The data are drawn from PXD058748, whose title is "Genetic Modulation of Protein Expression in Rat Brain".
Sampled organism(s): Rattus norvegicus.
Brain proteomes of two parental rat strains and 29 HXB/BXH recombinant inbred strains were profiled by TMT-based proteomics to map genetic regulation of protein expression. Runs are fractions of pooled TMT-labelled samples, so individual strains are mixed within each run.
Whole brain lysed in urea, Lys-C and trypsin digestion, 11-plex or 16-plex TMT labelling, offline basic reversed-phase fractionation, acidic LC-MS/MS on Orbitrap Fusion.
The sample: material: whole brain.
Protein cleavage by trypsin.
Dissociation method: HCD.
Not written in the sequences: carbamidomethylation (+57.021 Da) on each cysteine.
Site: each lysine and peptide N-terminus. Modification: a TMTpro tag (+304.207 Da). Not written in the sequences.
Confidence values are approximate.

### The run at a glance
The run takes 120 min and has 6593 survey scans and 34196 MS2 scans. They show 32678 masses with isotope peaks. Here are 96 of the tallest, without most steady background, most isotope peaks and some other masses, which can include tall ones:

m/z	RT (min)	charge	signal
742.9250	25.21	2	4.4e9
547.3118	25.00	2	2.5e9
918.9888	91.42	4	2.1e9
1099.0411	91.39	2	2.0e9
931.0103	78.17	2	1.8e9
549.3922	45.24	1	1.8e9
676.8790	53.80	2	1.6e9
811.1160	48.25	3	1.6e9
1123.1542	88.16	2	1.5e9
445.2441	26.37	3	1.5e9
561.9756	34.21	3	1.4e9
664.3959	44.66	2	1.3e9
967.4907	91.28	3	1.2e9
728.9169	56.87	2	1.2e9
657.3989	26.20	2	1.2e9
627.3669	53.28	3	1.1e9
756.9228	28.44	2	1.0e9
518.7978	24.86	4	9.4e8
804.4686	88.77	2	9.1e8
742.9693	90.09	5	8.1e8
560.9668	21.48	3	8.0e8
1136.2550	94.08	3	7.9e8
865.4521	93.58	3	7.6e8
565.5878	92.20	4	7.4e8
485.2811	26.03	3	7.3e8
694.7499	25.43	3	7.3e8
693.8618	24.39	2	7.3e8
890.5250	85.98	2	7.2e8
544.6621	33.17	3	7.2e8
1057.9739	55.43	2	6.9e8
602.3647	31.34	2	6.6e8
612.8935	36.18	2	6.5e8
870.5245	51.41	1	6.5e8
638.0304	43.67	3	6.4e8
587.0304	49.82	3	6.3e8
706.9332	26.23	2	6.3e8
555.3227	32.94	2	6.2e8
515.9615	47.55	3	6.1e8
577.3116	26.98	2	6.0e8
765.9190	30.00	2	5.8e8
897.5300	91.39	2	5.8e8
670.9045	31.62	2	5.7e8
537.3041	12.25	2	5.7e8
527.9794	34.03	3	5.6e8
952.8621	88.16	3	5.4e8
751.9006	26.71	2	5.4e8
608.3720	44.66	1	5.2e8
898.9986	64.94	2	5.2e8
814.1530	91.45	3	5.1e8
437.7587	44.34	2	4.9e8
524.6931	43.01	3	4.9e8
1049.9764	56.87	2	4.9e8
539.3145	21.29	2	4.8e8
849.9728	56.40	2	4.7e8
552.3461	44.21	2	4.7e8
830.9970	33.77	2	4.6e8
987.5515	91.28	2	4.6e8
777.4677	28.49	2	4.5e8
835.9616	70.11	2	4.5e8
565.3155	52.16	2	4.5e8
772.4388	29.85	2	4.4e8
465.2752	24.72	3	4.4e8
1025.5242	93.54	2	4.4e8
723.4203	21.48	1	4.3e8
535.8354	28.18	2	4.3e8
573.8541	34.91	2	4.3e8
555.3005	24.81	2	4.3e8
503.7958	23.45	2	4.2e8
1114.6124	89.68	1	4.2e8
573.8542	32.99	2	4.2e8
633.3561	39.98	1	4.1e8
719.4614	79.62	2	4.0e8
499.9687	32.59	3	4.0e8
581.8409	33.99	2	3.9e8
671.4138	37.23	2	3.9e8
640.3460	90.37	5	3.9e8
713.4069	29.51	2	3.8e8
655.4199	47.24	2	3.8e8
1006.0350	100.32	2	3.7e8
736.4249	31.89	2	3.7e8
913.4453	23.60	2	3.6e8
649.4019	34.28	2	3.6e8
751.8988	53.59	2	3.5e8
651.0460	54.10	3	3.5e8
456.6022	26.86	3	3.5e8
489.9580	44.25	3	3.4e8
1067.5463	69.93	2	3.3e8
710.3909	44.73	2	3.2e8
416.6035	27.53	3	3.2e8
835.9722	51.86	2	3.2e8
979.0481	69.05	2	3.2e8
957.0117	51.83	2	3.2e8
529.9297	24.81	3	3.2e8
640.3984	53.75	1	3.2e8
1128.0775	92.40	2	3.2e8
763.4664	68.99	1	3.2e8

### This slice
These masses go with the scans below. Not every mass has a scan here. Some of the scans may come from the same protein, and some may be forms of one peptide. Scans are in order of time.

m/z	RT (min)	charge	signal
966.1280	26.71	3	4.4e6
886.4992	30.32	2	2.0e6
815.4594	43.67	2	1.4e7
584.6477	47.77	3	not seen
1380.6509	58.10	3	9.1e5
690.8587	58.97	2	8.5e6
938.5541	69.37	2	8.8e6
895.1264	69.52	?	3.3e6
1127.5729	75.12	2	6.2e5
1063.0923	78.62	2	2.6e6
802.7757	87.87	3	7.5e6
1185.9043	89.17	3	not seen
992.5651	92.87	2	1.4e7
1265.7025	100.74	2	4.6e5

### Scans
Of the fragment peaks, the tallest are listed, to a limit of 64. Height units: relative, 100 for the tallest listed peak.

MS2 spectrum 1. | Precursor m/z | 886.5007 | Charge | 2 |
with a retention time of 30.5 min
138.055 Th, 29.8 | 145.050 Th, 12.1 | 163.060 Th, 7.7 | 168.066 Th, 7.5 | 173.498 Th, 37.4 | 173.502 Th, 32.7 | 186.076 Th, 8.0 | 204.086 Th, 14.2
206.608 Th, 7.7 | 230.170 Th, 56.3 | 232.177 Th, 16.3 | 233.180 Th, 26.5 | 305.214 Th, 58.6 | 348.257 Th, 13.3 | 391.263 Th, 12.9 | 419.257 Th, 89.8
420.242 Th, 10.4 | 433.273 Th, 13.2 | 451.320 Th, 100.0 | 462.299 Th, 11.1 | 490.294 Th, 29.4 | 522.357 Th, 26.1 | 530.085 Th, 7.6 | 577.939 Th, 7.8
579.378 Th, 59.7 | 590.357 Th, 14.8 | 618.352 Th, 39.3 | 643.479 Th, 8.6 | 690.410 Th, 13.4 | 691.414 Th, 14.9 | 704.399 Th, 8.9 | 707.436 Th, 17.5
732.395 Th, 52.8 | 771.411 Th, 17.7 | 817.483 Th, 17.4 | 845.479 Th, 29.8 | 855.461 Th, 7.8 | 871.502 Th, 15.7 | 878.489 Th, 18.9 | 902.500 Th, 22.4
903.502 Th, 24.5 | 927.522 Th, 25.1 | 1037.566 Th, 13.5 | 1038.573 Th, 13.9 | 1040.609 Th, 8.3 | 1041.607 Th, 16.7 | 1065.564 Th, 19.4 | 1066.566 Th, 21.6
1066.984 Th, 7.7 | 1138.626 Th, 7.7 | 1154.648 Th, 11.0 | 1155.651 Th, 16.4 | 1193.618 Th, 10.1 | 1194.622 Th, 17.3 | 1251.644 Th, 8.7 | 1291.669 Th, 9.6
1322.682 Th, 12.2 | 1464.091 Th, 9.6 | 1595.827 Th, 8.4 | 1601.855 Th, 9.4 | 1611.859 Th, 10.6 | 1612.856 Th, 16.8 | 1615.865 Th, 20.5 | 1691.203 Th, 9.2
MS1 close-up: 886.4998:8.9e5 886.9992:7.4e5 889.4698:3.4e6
Suggested sequence: NAQNLGYQGAK, 99%
Fragment annotation: 451.320 y1; 419.257 b1; 579.378 y3; 305.214 cleaved tag; 732.395 b4; 618.352 b3; 845.479 b5; 490.294 b2; 522.357 y2; 927.522 y6; 903.502 b6 M+1; 902.500 b6; 1066.566 b7 M+1; 1065.564 b7; 707.436 y4; 817.483 a5; 590.357 a3; 1038.573 a7 M+1; 1037.566 a7; 690.410 y4-NH3; 391.263 a1; 462.299 a2; 1154.648 y8; 1193.618 b8; 704.399 a4; 1040.609 y7

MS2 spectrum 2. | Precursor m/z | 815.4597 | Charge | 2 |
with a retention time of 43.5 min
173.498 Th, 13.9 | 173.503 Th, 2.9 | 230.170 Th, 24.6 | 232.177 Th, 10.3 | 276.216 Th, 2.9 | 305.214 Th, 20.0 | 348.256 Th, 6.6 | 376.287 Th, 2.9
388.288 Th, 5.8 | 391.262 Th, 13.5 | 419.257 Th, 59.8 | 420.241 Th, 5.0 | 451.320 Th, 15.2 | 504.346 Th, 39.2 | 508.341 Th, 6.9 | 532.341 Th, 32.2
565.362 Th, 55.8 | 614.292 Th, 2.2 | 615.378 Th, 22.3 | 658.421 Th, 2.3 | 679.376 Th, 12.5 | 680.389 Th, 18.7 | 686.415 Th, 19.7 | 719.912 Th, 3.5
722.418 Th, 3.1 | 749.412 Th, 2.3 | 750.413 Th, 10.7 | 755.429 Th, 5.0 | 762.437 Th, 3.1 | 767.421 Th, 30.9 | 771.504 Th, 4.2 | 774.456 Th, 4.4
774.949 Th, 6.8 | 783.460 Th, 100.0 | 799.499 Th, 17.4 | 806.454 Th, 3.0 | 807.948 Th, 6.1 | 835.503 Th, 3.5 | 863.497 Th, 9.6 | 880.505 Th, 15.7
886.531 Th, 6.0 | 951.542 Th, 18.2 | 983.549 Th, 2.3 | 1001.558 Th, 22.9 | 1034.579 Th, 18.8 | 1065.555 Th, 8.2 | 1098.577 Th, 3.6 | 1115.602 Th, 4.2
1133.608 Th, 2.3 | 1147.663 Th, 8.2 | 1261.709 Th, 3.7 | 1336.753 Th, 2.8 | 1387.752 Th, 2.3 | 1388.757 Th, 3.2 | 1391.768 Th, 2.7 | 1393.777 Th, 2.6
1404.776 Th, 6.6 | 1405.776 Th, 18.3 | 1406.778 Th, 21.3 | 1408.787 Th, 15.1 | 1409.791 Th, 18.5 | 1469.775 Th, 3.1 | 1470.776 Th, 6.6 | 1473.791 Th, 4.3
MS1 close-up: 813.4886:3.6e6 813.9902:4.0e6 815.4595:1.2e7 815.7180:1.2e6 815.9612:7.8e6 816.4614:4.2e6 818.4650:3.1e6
Suggested sequence: NIM[Oxidation]ALSDGGK, 99%
Fragment annotation: 783.460 precursor-CH4SO^2; 419.257 b1; 565.362 y3; 504.346 a2; 532.341 b2; 767.421 y5; 1001.558 b7-CH4SO; 615.378 b3-CH4SO; 305.214 cleaved tag; 686.415 b4-CH4SO; 1034.579 y8-CH4SO; 680.389 y4; 951.542 y7; 799.499 b5-CH4SO; 880.505 y6; 451.320 y1; 391.262 a1; 679.376 b3; 750.413 b4; 863.497 b5; 1147.663 y9-CH4SO; 1065.555 b7; 508.341 y2; 886.531 b6-CH4SO; 1115.602 b9-CH4SO; 1098.577 y8; 835.503 a5; 722.418 a4; 806.454 precursor-H2O^2; 749.412 y5-H2O

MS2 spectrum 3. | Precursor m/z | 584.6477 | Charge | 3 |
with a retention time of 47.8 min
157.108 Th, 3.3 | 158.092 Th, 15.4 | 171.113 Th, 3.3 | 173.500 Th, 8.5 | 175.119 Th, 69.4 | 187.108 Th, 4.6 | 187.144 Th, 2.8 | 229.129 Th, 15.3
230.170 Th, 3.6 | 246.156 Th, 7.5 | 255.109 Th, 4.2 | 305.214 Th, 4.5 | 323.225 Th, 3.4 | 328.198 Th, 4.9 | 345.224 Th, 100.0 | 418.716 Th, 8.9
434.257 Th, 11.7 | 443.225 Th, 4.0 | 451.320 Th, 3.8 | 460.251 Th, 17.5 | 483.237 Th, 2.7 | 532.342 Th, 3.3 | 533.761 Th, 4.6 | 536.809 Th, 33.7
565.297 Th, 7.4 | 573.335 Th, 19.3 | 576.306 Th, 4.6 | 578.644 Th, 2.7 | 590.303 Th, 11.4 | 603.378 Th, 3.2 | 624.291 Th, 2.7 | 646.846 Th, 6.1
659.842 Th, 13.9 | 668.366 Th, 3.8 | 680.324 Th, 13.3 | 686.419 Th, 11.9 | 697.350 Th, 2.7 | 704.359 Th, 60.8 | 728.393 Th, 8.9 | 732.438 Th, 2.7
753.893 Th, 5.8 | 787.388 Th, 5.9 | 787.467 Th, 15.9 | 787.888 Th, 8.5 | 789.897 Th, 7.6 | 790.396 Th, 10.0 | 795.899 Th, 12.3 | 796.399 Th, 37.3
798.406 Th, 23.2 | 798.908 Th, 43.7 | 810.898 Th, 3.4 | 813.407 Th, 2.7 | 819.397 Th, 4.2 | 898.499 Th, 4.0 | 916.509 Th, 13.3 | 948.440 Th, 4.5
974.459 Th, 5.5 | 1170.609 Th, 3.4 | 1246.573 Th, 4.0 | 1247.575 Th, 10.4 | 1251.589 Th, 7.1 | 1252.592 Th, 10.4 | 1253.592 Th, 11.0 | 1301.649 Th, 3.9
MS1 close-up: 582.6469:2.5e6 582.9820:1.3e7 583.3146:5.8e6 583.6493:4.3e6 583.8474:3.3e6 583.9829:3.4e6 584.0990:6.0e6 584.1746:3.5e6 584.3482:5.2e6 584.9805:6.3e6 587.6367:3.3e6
Suggested sequence: EMDRETLIDVAR, 99%
Fragment annotation: 345.224 y3; 175.119 y1; 704.359 b9^2; 536.809 y9^2; 573.335 y5; 460.251 y4; 787.467 y7; 158.092 y1-NH3; 229.129 y2-NH3; 659.842 y11^2; 916.509 y8; 680.324 b3; 686.419 y6; 434.257 b1; 590.303 b7^2; 418.716 b4^2; 246.156 y2; 565.297 b2; 646.846 b8^2; 753.893 b10^2; 328.198 y3-NH3; 533.761 b6^2; 305.214 cleaved tag; 948.440 b5-NH3; 819.397 b4-NH3; 443.225 y4-NH3; 898.499 y8-H2O; 1301.649 y11-NH3; 1170.609 y10-NH3; 171.113 VA internal; 157.108 y1-H2O; 483.237 b5^2; 578.644 precursor-H2O^3

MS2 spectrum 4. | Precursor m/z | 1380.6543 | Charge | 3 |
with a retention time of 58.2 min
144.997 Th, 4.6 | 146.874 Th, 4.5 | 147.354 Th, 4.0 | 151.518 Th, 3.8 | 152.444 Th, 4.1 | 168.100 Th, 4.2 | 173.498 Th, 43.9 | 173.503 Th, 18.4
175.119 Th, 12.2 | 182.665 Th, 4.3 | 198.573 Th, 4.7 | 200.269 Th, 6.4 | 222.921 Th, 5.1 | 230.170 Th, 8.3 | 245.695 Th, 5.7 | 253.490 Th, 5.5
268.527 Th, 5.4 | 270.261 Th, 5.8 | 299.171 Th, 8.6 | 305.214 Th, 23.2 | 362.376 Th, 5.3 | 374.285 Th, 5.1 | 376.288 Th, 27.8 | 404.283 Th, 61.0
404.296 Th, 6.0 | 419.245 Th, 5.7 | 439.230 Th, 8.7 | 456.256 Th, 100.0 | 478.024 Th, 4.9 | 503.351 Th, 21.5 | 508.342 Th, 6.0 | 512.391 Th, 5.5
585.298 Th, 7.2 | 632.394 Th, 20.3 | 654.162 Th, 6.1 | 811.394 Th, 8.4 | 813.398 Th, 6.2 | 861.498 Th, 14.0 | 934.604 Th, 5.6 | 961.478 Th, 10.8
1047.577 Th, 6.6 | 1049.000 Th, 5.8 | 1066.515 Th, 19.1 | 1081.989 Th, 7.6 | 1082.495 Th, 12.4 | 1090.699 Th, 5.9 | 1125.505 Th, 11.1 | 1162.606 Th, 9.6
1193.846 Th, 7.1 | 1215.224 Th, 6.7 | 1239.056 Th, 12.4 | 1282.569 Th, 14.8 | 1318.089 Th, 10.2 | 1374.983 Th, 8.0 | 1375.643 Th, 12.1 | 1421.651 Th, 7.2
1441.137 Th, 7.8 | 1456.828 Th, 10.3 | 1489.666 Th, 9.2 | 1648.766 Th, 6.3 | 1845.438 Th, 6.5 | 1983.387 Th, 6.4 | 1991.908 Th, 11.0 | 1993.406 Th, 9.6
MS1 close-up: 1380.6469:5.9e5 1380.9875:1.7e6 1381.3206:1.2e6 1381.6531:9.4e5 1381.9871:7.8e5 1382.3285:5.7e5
Suggested sequence: VVETQWDVSSAASPESPQECARPEEPASPEEPPSR, 90%
Fragment annotation: 456.256 y4; 404.283 b1; 376.288 a1; 305.214 cleaved tag; 503.351 b2; 632.394 b3; 1066.515 y10; 861.498 b5; 1082.495 y19^2 M+1; 175.119 y1; 1125.505 y20^2; 1162.606 b7; 1489.666 y28^2; 439.230 y4-NH3; 811.394 y7; 1374.983 precursor-NH3^3; 1081.989 y19^2; 585.298 y5; 1421.651 y13; 1047.577 b6

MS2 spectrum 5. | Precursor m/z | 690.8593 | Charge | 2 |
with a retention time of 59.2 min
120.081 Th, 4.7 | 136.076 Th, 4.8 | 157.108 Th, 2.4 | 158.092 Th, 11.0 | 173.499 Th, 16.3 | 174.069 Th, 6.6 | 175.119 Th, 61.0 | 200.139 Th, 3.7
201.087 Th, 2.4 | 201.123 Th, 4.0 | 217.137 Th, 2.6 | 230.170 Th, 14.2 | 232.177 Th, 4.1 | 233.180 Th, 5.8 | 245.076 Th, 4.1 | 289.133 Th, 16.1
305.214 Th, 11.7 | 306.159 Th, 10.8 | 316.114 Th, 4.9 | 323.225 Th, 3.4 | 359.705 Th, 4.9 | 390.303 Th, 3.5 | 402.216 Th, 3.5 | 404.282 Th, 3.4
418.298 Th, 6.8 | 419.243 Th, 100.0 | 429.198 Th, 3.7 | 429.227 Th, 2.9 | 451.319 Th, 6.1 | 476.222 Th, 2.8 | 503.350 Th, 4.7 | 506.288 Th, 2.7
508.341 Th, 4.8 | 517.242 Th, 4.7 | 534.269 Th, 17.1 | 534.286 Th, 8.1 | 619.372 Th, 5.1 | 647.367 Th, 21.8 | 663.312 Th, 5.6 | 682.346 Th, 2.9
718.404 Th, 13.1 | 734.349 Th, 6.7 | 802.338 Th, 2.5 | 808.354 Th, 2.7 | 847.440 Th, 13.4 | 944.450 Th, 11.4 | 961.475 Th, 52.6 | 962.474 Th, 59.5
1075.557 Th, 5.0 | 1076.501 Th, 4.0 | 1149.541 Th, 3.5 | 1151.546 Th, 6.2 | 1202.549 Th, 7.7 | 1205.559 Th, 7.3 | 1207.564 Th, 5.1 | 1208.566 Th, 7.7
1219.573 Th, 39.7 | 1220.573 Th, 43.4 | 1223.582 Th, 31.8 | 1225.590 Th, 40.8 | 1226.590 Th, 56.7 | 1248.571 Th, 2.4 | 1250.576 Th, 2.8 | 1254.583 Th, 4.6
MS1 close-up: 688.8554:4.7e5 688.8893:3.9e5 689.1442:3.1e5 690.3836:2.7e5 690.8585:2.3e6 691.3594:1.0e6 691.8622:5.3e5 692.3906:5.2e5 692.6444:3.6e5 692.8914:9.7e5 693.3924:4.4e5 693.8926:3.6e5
Suggested sequence: DNLAEDIMR, 99%
Fragment annotation: 419.243 y3; 175.119 y1; 962.474 b6; 961.475 y8; 647.367 b3; 534.269 y4; 289.133 y2-NH3; 847.440 b5; 718.404 b4; 305.214 cleaved tag; 158.092 y1-NH3; 306.159 y2; 534.286 b2; 734.349 y6; 663.312 y5; 619.372 a3; 1075.557 b7; 316.114 AED internal; 517.242 y4-NH3; 245.076 ED internal; 429.198 LAED internal; 402.216 y3-NH3; 682.346 precursor-NH3^2; 506.288 a2; 157.108 y1-H2O; 201.087 AE internal

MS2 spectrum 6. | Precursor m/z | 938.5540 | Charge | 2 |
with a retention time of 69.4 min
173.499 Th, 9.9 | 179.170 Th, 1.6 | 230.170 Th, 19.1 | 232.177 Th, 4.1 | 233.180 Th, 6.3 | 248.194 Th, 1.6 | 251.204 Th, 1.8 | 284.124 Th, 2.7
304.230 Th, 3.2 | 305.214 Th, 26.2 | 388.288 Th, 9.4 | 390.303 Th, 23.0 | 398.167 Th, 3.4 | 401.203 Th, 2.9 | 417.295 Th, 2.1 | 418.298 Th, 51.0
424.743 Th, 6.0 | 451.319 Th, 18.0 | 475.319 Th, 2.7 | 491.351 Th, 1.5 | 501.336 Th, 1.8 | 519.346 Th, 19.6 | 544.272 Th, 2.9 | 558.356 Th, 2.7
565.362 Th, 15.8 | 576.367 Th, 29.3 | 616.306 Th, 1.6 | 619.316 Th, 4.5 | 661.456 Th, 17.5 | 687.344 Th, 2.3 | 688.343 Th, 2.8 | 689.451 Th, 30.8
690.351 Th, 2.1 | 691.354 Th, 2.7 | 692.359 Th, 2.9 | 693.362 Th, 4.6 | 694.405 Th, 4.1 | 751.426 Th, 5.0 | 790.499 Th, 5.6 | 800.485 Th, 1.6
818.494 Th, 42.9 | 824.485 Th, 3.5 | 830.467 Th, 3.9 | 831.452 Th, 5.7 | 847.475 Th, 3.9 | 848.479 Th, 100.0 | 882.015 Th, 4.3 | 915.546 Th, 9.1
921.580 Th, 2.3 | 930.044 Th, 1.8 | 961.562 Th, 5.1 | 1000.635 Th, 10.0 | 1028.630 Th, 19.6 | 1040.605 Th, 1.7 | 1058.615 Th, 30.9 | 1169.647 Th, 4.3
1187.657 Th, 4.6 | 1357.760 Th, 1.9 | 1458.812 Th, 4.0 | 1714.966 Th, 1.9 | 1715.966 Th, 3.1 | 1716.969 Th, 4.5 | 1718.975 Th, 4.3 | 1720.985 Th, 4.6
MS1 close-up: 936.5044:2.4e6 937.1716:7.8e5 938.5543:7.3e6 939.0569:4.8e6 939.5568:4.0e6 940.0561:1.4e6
Suggested sequence: ITGIEPLPGENK, 99%
Fragment annotation: 848.479 y5; 418.298 b1; 818.494 b5; 1058.615 y7; 689.451 b4; 576.367 b3; 305.214 cleaved tag; 390.303 a1; 519.346 b2; 1028.630 b7; 451.319 y1; 661.456 a4; 565.362 y2; 1000.635 a7; 915.546 b6; 831.452 y5-NH3; 790.499 a5; 961.562 y6; 751.426 y4; 1187.657 y8; 1169.647 y8-H2O; 694.405 y3; 1458.812 y11; 830.467 y5-H2O; 398.167 PGEN internal; 401.203 TGIE internal; 284.124 PGE internal; 558.356 b3-H2O; 1357.760 y10; 501.336 b2-H2O; 930.044 precursor-NH3^2; 1040.605 y7-H2O; 800.485 b5-H2O; 491.351 a2

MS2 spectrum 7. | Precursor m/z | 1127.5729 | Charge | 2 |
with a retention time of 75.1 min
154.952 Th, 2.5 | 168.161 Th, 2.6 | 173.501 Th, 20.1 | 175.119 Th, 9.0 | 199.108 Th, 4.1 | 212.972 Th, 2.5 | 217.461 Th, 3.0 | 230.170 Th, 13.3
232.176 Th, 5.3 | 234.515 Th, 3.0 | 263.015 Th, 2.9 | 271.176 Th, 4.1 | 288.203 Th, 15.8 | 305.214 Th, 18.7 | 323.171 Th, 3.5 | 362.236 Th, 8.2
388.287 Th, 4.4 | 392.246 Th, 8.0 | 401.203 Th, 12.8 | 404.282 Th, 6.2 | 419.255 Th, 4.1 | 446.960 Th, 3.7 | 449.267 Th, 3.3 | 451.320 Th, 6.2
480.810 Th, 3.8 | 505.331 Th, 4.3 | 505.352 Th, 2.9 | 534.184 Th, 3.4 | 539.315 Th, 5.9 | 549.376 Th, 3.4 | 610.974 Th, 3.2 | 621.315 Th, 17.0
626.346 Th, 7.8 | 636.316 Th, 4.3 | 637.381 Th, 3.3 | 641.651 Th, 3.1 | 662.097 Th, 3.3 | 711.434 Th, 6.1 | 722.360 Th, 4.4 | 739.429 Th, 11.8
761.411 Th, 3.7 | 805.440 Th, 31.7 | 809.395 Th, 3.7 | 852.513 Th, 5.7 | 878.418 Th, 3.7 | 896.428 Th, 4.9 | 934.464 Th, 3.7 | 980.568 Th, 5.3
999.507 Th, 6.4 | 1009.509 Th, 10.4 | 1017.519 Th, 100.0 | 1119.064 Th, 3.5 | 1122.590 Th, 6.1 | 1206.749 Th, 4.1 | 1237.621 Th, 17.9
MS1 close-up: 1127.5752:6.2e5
Suggested sequence: GSGDTSSLIDPDTSLSELR, 99%
Fragment annotation: 1017.519 y9; 805.440 y7; 305.214 cleaved tag; 1237.621 b10; 621.315 b4; 288.203 y2; 1009.509 b8; 175.119 y1; 362.236 b1; 999.507 y9-H2O; 1122.590 b9; 896.428 b7; 722.360 b5; 271.176 y2-NH3; 809.395 b6; 878.418 b7-H2O; 1119.064 precursor-NH3^2; 449.267 b2

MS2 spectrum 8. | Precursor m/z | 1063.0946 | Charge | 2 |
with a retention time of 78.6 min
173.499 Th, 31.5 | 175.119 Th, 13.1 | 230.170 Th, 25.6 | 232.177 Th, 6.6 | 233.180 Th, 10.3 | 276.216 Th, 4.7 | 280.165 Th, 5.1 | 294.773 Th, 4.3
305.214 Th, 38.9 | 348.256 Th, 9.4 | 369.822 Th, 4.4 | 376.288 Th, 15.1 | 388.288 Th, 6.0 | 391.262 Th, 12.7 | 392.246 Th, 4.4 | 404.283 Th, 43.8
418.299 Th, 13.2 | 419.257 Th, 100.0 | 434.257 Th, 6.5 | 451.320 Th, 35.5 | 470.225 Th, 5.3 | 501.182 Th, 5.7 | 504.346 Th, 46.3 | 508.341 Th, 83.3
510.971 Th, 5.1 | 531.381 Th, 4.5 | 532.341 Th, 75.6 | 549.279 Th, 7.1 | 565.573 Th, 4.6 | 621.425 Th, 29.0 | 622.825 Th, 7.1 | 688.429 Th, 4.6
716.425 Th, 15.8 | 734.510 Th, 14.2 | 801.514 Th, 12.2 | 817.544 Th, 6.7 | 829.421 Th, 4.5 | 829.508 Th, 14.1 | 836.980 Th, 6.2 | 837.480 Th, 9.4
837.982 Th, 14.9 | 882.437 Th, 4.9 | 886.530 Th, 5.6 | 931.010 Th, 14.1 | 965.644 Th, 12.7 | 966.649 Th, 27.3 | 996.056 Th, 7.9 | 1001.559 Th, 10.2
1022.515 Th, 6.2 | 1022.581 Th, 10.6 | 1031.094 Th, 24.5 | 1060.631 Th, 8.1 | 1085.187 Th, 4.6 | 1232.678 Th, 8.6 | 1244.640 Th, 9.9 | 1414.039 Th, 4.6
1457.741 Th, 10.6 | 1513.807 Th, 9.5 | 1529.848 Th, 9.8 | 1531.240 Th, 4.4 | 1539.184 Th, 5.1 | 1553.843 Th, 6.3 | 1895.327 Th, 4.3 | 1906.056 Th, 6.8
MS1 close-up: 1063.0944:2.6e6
Suggested sequence: NLPSLGDNEM[Oxidation]LIGK, 99%
Fragment annotation: 419.257 b1; 508.341 y2; 532.341 b2; 504.346 a2; 305.214 cleaved tag; 451.320 y1; 621.425 y3; 1031.094 precursor-CH4SO^2; 716.425 b4; 734.510 y4; 829.508 b5; 391.262 a1; 801.514 a5; 1001.559 b7; 1244.640 b9; 1529.848 y12-CH4SO; 1232.678 y9-CH4SO; 1060.631 y7-CH4SO; 817.544 y5-CH4SO; 1553.843 b12-CH4SO; 886.530 b6; 470.225 PSLGD internal; 688.429 a4

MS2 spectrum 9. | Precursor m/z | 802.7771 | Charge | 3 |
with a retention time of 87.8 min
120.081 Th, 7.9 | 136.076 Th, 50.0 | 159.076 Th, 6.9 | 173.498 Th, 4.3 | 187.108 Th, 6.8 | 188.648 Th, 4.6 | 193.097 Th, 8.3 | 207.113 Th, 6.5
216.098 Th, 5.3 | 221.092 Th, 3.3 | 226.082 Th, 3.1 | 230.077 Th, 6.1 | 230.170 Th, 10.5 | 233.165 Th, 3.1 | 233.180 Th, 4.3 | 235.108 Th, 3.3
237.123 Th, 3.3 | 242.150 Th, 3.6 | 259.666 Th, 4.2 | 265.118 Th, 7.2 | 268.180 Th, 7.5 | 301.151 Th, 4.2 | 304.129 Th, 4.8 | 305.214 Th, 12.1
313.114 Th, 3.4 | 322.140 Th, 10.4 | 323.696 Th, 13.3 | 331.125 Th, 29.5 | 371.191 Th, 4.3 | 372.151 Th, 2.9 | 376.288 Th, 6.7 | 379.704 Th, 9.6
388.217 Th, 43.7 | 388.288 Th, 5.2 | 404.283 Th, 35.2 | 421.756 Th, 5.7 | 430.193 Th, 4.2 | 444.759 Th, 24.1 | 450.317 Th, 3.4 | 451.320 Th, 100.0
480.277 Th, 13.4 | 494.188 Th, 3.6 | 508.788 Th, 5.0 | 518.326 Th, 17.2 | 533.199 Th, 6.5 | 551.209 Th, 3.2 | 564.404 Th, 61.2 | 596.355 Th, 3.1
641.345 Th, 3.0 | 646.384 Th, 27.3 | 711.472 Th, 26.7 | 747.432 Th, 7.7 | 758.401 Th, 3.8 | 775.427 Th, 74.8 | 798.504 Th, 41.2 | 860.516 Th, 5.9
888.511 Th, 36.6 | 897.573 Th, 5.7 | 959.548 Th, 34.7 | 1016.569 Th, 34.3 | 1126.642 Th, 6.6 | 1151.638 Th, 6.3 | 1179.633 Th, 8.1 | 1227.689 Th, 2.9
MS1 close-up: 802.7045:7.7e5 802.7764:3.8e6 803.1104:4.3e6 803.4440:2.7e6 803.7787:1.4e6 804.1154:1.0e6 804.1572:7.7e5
Suggested sequence: VNQELAGYTGGDVSFIK, 99%
Fragment annotation: 451.320 y1; 775.427 b4; 564.404 y2; 136.076 immonium Y; 798.504 y4; 888.511 b5; 404.283 b1; 959.548 b6; 1016.569 b7; 331.125 TGGD internal; 646.384 b3; 711.472 y3; 518.326 b2; 305.214 cleaved tag; 322.140 GYT internal; 193.097 GY-CO internal; 1179.633 b8; 120.081 immonium F; 747.432 a4; 265.118 YT internal; 159.076 TG internal; 187.108 VS internal; 376.288 a1; 1126.642 y8; 207.113 SF-CO internal; 1151.638 a8; 230.077 GGD internal; 860.516 a5; 897.573 y5; 216.098 TGG internal; 304.129 GYT-H2O internal; 371.191 QEL internal; 758.401 b4-NH3; 242.150 LAG internal; 221.092 GY internal; 237.123 YT-CO internal; 235.108 SF internal; 1227.689 y9; 372.151 NQE internal

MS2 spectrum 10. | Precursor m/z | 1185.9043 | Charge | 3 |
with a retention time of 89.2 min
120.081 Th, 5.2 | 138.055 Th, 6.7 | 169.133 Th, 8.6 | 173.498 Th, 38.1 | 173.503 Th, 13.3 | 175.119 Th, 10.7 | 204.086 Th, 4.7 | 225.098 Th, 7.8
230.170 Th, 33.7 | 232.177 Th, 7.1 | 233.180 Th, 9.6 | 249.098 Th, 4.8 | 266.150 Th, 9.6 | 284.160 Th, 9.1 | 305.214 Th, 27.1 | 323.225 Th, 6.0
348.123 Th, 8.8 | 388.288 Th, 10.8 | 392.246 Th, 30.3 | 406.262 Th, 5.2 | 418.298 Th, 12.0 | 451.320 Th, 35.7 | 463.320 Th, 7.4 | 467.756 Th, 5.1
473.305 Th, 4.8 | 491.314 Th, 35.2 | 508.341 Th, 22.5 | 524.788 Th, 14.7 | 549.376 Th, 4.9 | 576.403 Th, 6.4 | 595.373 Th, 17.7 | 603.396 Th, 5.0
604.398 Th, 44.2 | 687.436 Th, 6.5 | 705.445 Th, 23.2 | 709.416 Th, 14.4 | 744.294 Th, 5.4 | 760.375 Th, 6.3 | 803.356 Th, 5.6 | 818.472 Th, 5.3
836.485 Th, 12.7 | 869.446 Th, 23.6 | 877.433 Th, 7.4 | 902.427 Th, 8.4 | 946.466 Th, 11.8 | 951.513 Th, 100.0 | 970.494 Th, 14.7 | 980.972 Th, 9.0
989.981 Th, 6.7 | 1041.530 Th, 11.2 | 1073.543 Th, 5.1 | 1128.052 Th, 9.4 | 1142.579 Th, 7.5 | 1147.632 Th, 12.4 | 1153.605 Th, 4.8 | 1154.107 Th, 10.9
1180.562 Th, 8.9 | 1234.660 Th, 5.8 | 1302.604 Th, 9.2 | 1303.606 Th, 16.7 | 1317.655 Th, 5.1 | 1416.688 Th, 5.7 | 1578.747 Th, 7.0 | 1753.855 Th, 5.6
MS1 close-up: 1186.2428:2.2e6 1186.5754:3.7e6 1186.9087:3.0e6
Suggested sequence: SVLTMDPVSFENEHSYLCTATCNSGK, 99%
Fragment annotation: 951.513 b6; 604.398 b3; 451.320 y1; 491.314 b2; 392.246 b1; 305.214 cleaved tag; 869.446 y5; 705.445 b4; 508.341 y2; 595.373 y3; 970.494 y6; 709.416 y4; 836.485 b5; 1147.632 b8; 1041.530 y7; 266.150 PVS-H2O internal; 1302.604 y9; 284.160 PVS internal; 980.972 b15-NH3^2; 348.123 TMD internal; 225.098 HS internal; 1142.579 y8; 463.320 a2; 1578.747 y11; 687.436 b4-H2O; 576.403 a3; 1234.660 b9; 1753.855 b13; 818.472 b5-H2O; 120.081 immonium F; 473.305 b2-H2O

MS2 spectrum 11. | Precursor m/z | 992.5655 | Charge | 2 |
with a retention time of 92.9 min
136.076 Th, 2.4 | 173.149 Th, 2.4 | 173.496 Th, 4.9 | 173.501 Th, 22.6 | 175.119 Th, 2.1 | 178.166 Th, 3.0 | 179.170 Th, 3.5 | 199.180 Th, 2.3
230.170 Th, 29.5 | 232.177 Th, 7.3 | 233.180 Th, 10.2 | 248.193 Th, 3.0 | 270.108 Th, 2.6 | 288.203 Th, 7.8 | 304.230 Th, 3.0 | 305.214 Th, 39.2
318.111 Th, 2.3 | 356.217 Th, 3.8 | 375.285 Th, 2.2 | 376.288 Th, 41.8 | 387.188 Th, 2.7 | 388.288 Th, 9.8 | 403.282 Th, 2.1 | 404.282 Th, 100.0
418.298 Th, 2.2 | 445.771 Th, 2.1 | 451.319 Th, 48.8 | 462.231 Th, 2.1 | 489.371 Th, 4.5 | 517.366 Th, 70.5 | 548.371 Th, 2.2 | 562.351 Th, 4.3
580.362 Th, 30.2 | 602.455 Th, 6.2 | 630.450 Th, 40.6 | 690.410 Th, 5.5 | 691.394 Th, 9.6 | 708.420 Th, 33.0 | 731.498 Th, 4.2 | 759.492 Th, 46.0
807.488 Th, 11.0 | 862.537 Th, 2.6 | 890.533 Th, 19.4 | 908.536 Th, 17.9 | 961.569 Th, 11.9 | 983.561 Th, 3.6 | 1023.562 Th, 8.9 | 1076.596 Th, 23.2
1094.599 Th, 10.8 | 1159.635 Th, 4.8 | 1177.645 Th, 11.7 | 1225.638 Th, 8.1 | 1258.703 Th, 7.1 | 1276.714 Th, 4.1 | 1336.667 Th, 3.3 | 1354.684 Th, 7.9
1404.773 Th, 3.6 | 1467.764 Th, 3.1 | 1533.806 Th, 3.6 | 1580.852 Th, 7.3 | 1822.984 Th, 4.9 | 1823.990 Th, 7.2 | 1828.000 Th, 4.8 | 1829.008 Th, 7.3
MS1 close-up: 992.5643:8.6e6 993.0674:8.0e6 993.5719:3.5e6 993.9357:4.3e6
Suggested sequence: VLIEMADTVQEK, 99%
Fragment annotation: 404.282 b1; 517.366 b2; 451.319 y1; 759.492 b4; 376.288 a1; 630.450 b3; 305.214 cleaved tag; 708.420 y3; 580.362 y2; 1076.596 b7; 890.533 b5; 908.536 y5; 961.569 b6; 1177.645 b8; 807.488 y4; 1094.599 y7; 691.394 y3-NH3; 1023.562 y6; 1225.638 y8; 1354.684 y9; 1580.852 y11; 1258.703 b9-H2O; 602.455 a3; 690.410 y3-H2O; 1159.635 b8-H2O; 489.371 a2; 562.351 y2-H2O; 731.498 a4; 1276.714 b9; 356.217 LIE internal; 1404.773 b10; 983.561 precursor-H2O^2; 1533.806 b11; 1336.667 y9-H2O; 1467.764 y10; 387.188 ADTV internal; 862.537 a5; 318.111 MAD internal

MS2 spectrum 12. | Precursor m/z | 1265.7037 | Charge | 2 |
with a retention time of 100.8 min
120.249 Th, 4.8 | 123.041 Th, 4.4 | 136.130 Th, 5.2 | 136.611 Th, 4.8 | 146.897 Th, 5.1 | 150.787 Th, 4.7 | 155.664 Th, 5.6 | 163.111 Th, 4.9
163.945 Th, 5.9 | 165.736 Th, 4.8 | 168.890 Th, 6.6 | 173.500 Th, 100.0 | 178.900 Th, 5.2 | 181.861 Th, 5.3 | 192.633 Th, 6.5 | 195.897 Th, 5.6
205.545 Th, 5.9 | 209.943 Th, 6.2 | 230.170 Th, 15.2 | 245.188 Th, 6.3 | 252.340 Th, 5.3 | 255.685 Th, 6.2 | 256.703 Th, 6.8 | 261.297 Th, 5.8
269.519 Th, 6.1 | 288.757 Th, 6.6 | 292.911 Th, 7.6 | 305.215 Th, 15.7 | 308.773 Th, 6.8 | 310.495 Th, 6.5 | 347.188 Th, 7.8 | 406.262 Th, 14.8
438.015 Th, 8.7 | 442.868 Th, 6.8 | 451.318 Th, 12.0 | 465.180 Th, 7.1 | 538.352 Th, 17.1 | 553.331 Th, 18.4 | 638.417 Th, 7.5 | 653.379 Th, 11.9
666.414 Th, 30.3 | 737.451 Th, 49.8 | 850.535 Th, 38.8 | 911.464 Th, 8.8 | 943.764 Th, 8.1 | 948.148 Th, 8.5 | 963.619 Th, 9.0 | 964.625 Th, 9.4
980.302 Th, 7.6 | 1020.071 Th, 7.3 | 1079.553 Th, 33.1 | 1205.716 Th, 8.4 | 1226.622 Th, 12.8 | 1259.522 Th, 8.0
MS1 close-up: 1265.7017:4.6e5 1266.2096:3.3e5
Suggested sequence: TFLALINQVFPAEEDSK, 99%
Fragment annotation: 737.451 b4; 850.535 b5; 1079.553 y7; 666.414 b3; 553.331 b2; 538.352 y2; 305.215 cleaved tag; 406.262 b1; 1226.622 y8; 451.318 y1; 653.379 y3; 964.625 b6 M+1; 963.619 b6; 911.464 y5; 1205.716 b8; 638.417 a3

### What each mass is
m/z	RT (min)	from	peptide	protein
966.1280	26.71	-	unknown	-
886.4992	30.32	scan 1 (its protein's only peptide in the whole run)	NAQNLGYQGAK	Pgghg (rests on one peptide)
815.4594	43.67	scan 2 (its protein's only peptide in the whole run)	NIM[Oxidation]ALSDGGK	Calb1 (rests on one peptide)
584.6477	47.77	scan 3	EMDRETLIDVAR	Cct6a
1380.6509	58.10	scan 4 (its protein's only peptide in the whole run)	VVETQWDVSSAASPESPQECARPEEPASPEEPPSR	Kbtbd11 (rests on one peptide)
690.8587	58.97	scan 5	DNLAEDIMR	Vim
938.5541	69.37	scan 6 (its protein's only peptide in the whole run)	ITGIEPLPGENK	Wdr44 (rests on one peptide)
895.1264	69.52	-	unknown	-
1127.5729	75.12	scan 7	GSGDTSSLIDPDTSLSELR	Lrrfip2
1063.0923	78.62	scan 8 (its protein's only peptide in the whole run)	NLPSLGDNEM[Oxidation]LIGK	Slc7a14 (rests on one peptide)
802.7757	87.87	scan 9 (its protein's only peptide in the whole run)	VNQELAGYTGGDVSFIK	Samm50 (rests on one peptide)
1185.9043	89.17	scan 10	SVLTMDPVSFENEHSYLCTATCNSGK	Vcam1
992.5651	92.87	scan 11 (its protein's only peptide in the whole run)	VLIEMADTVQEK	Plcl1 (rests on one peptide)
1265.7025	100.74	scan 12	TFLALINQVFPAEEDSK	Myo6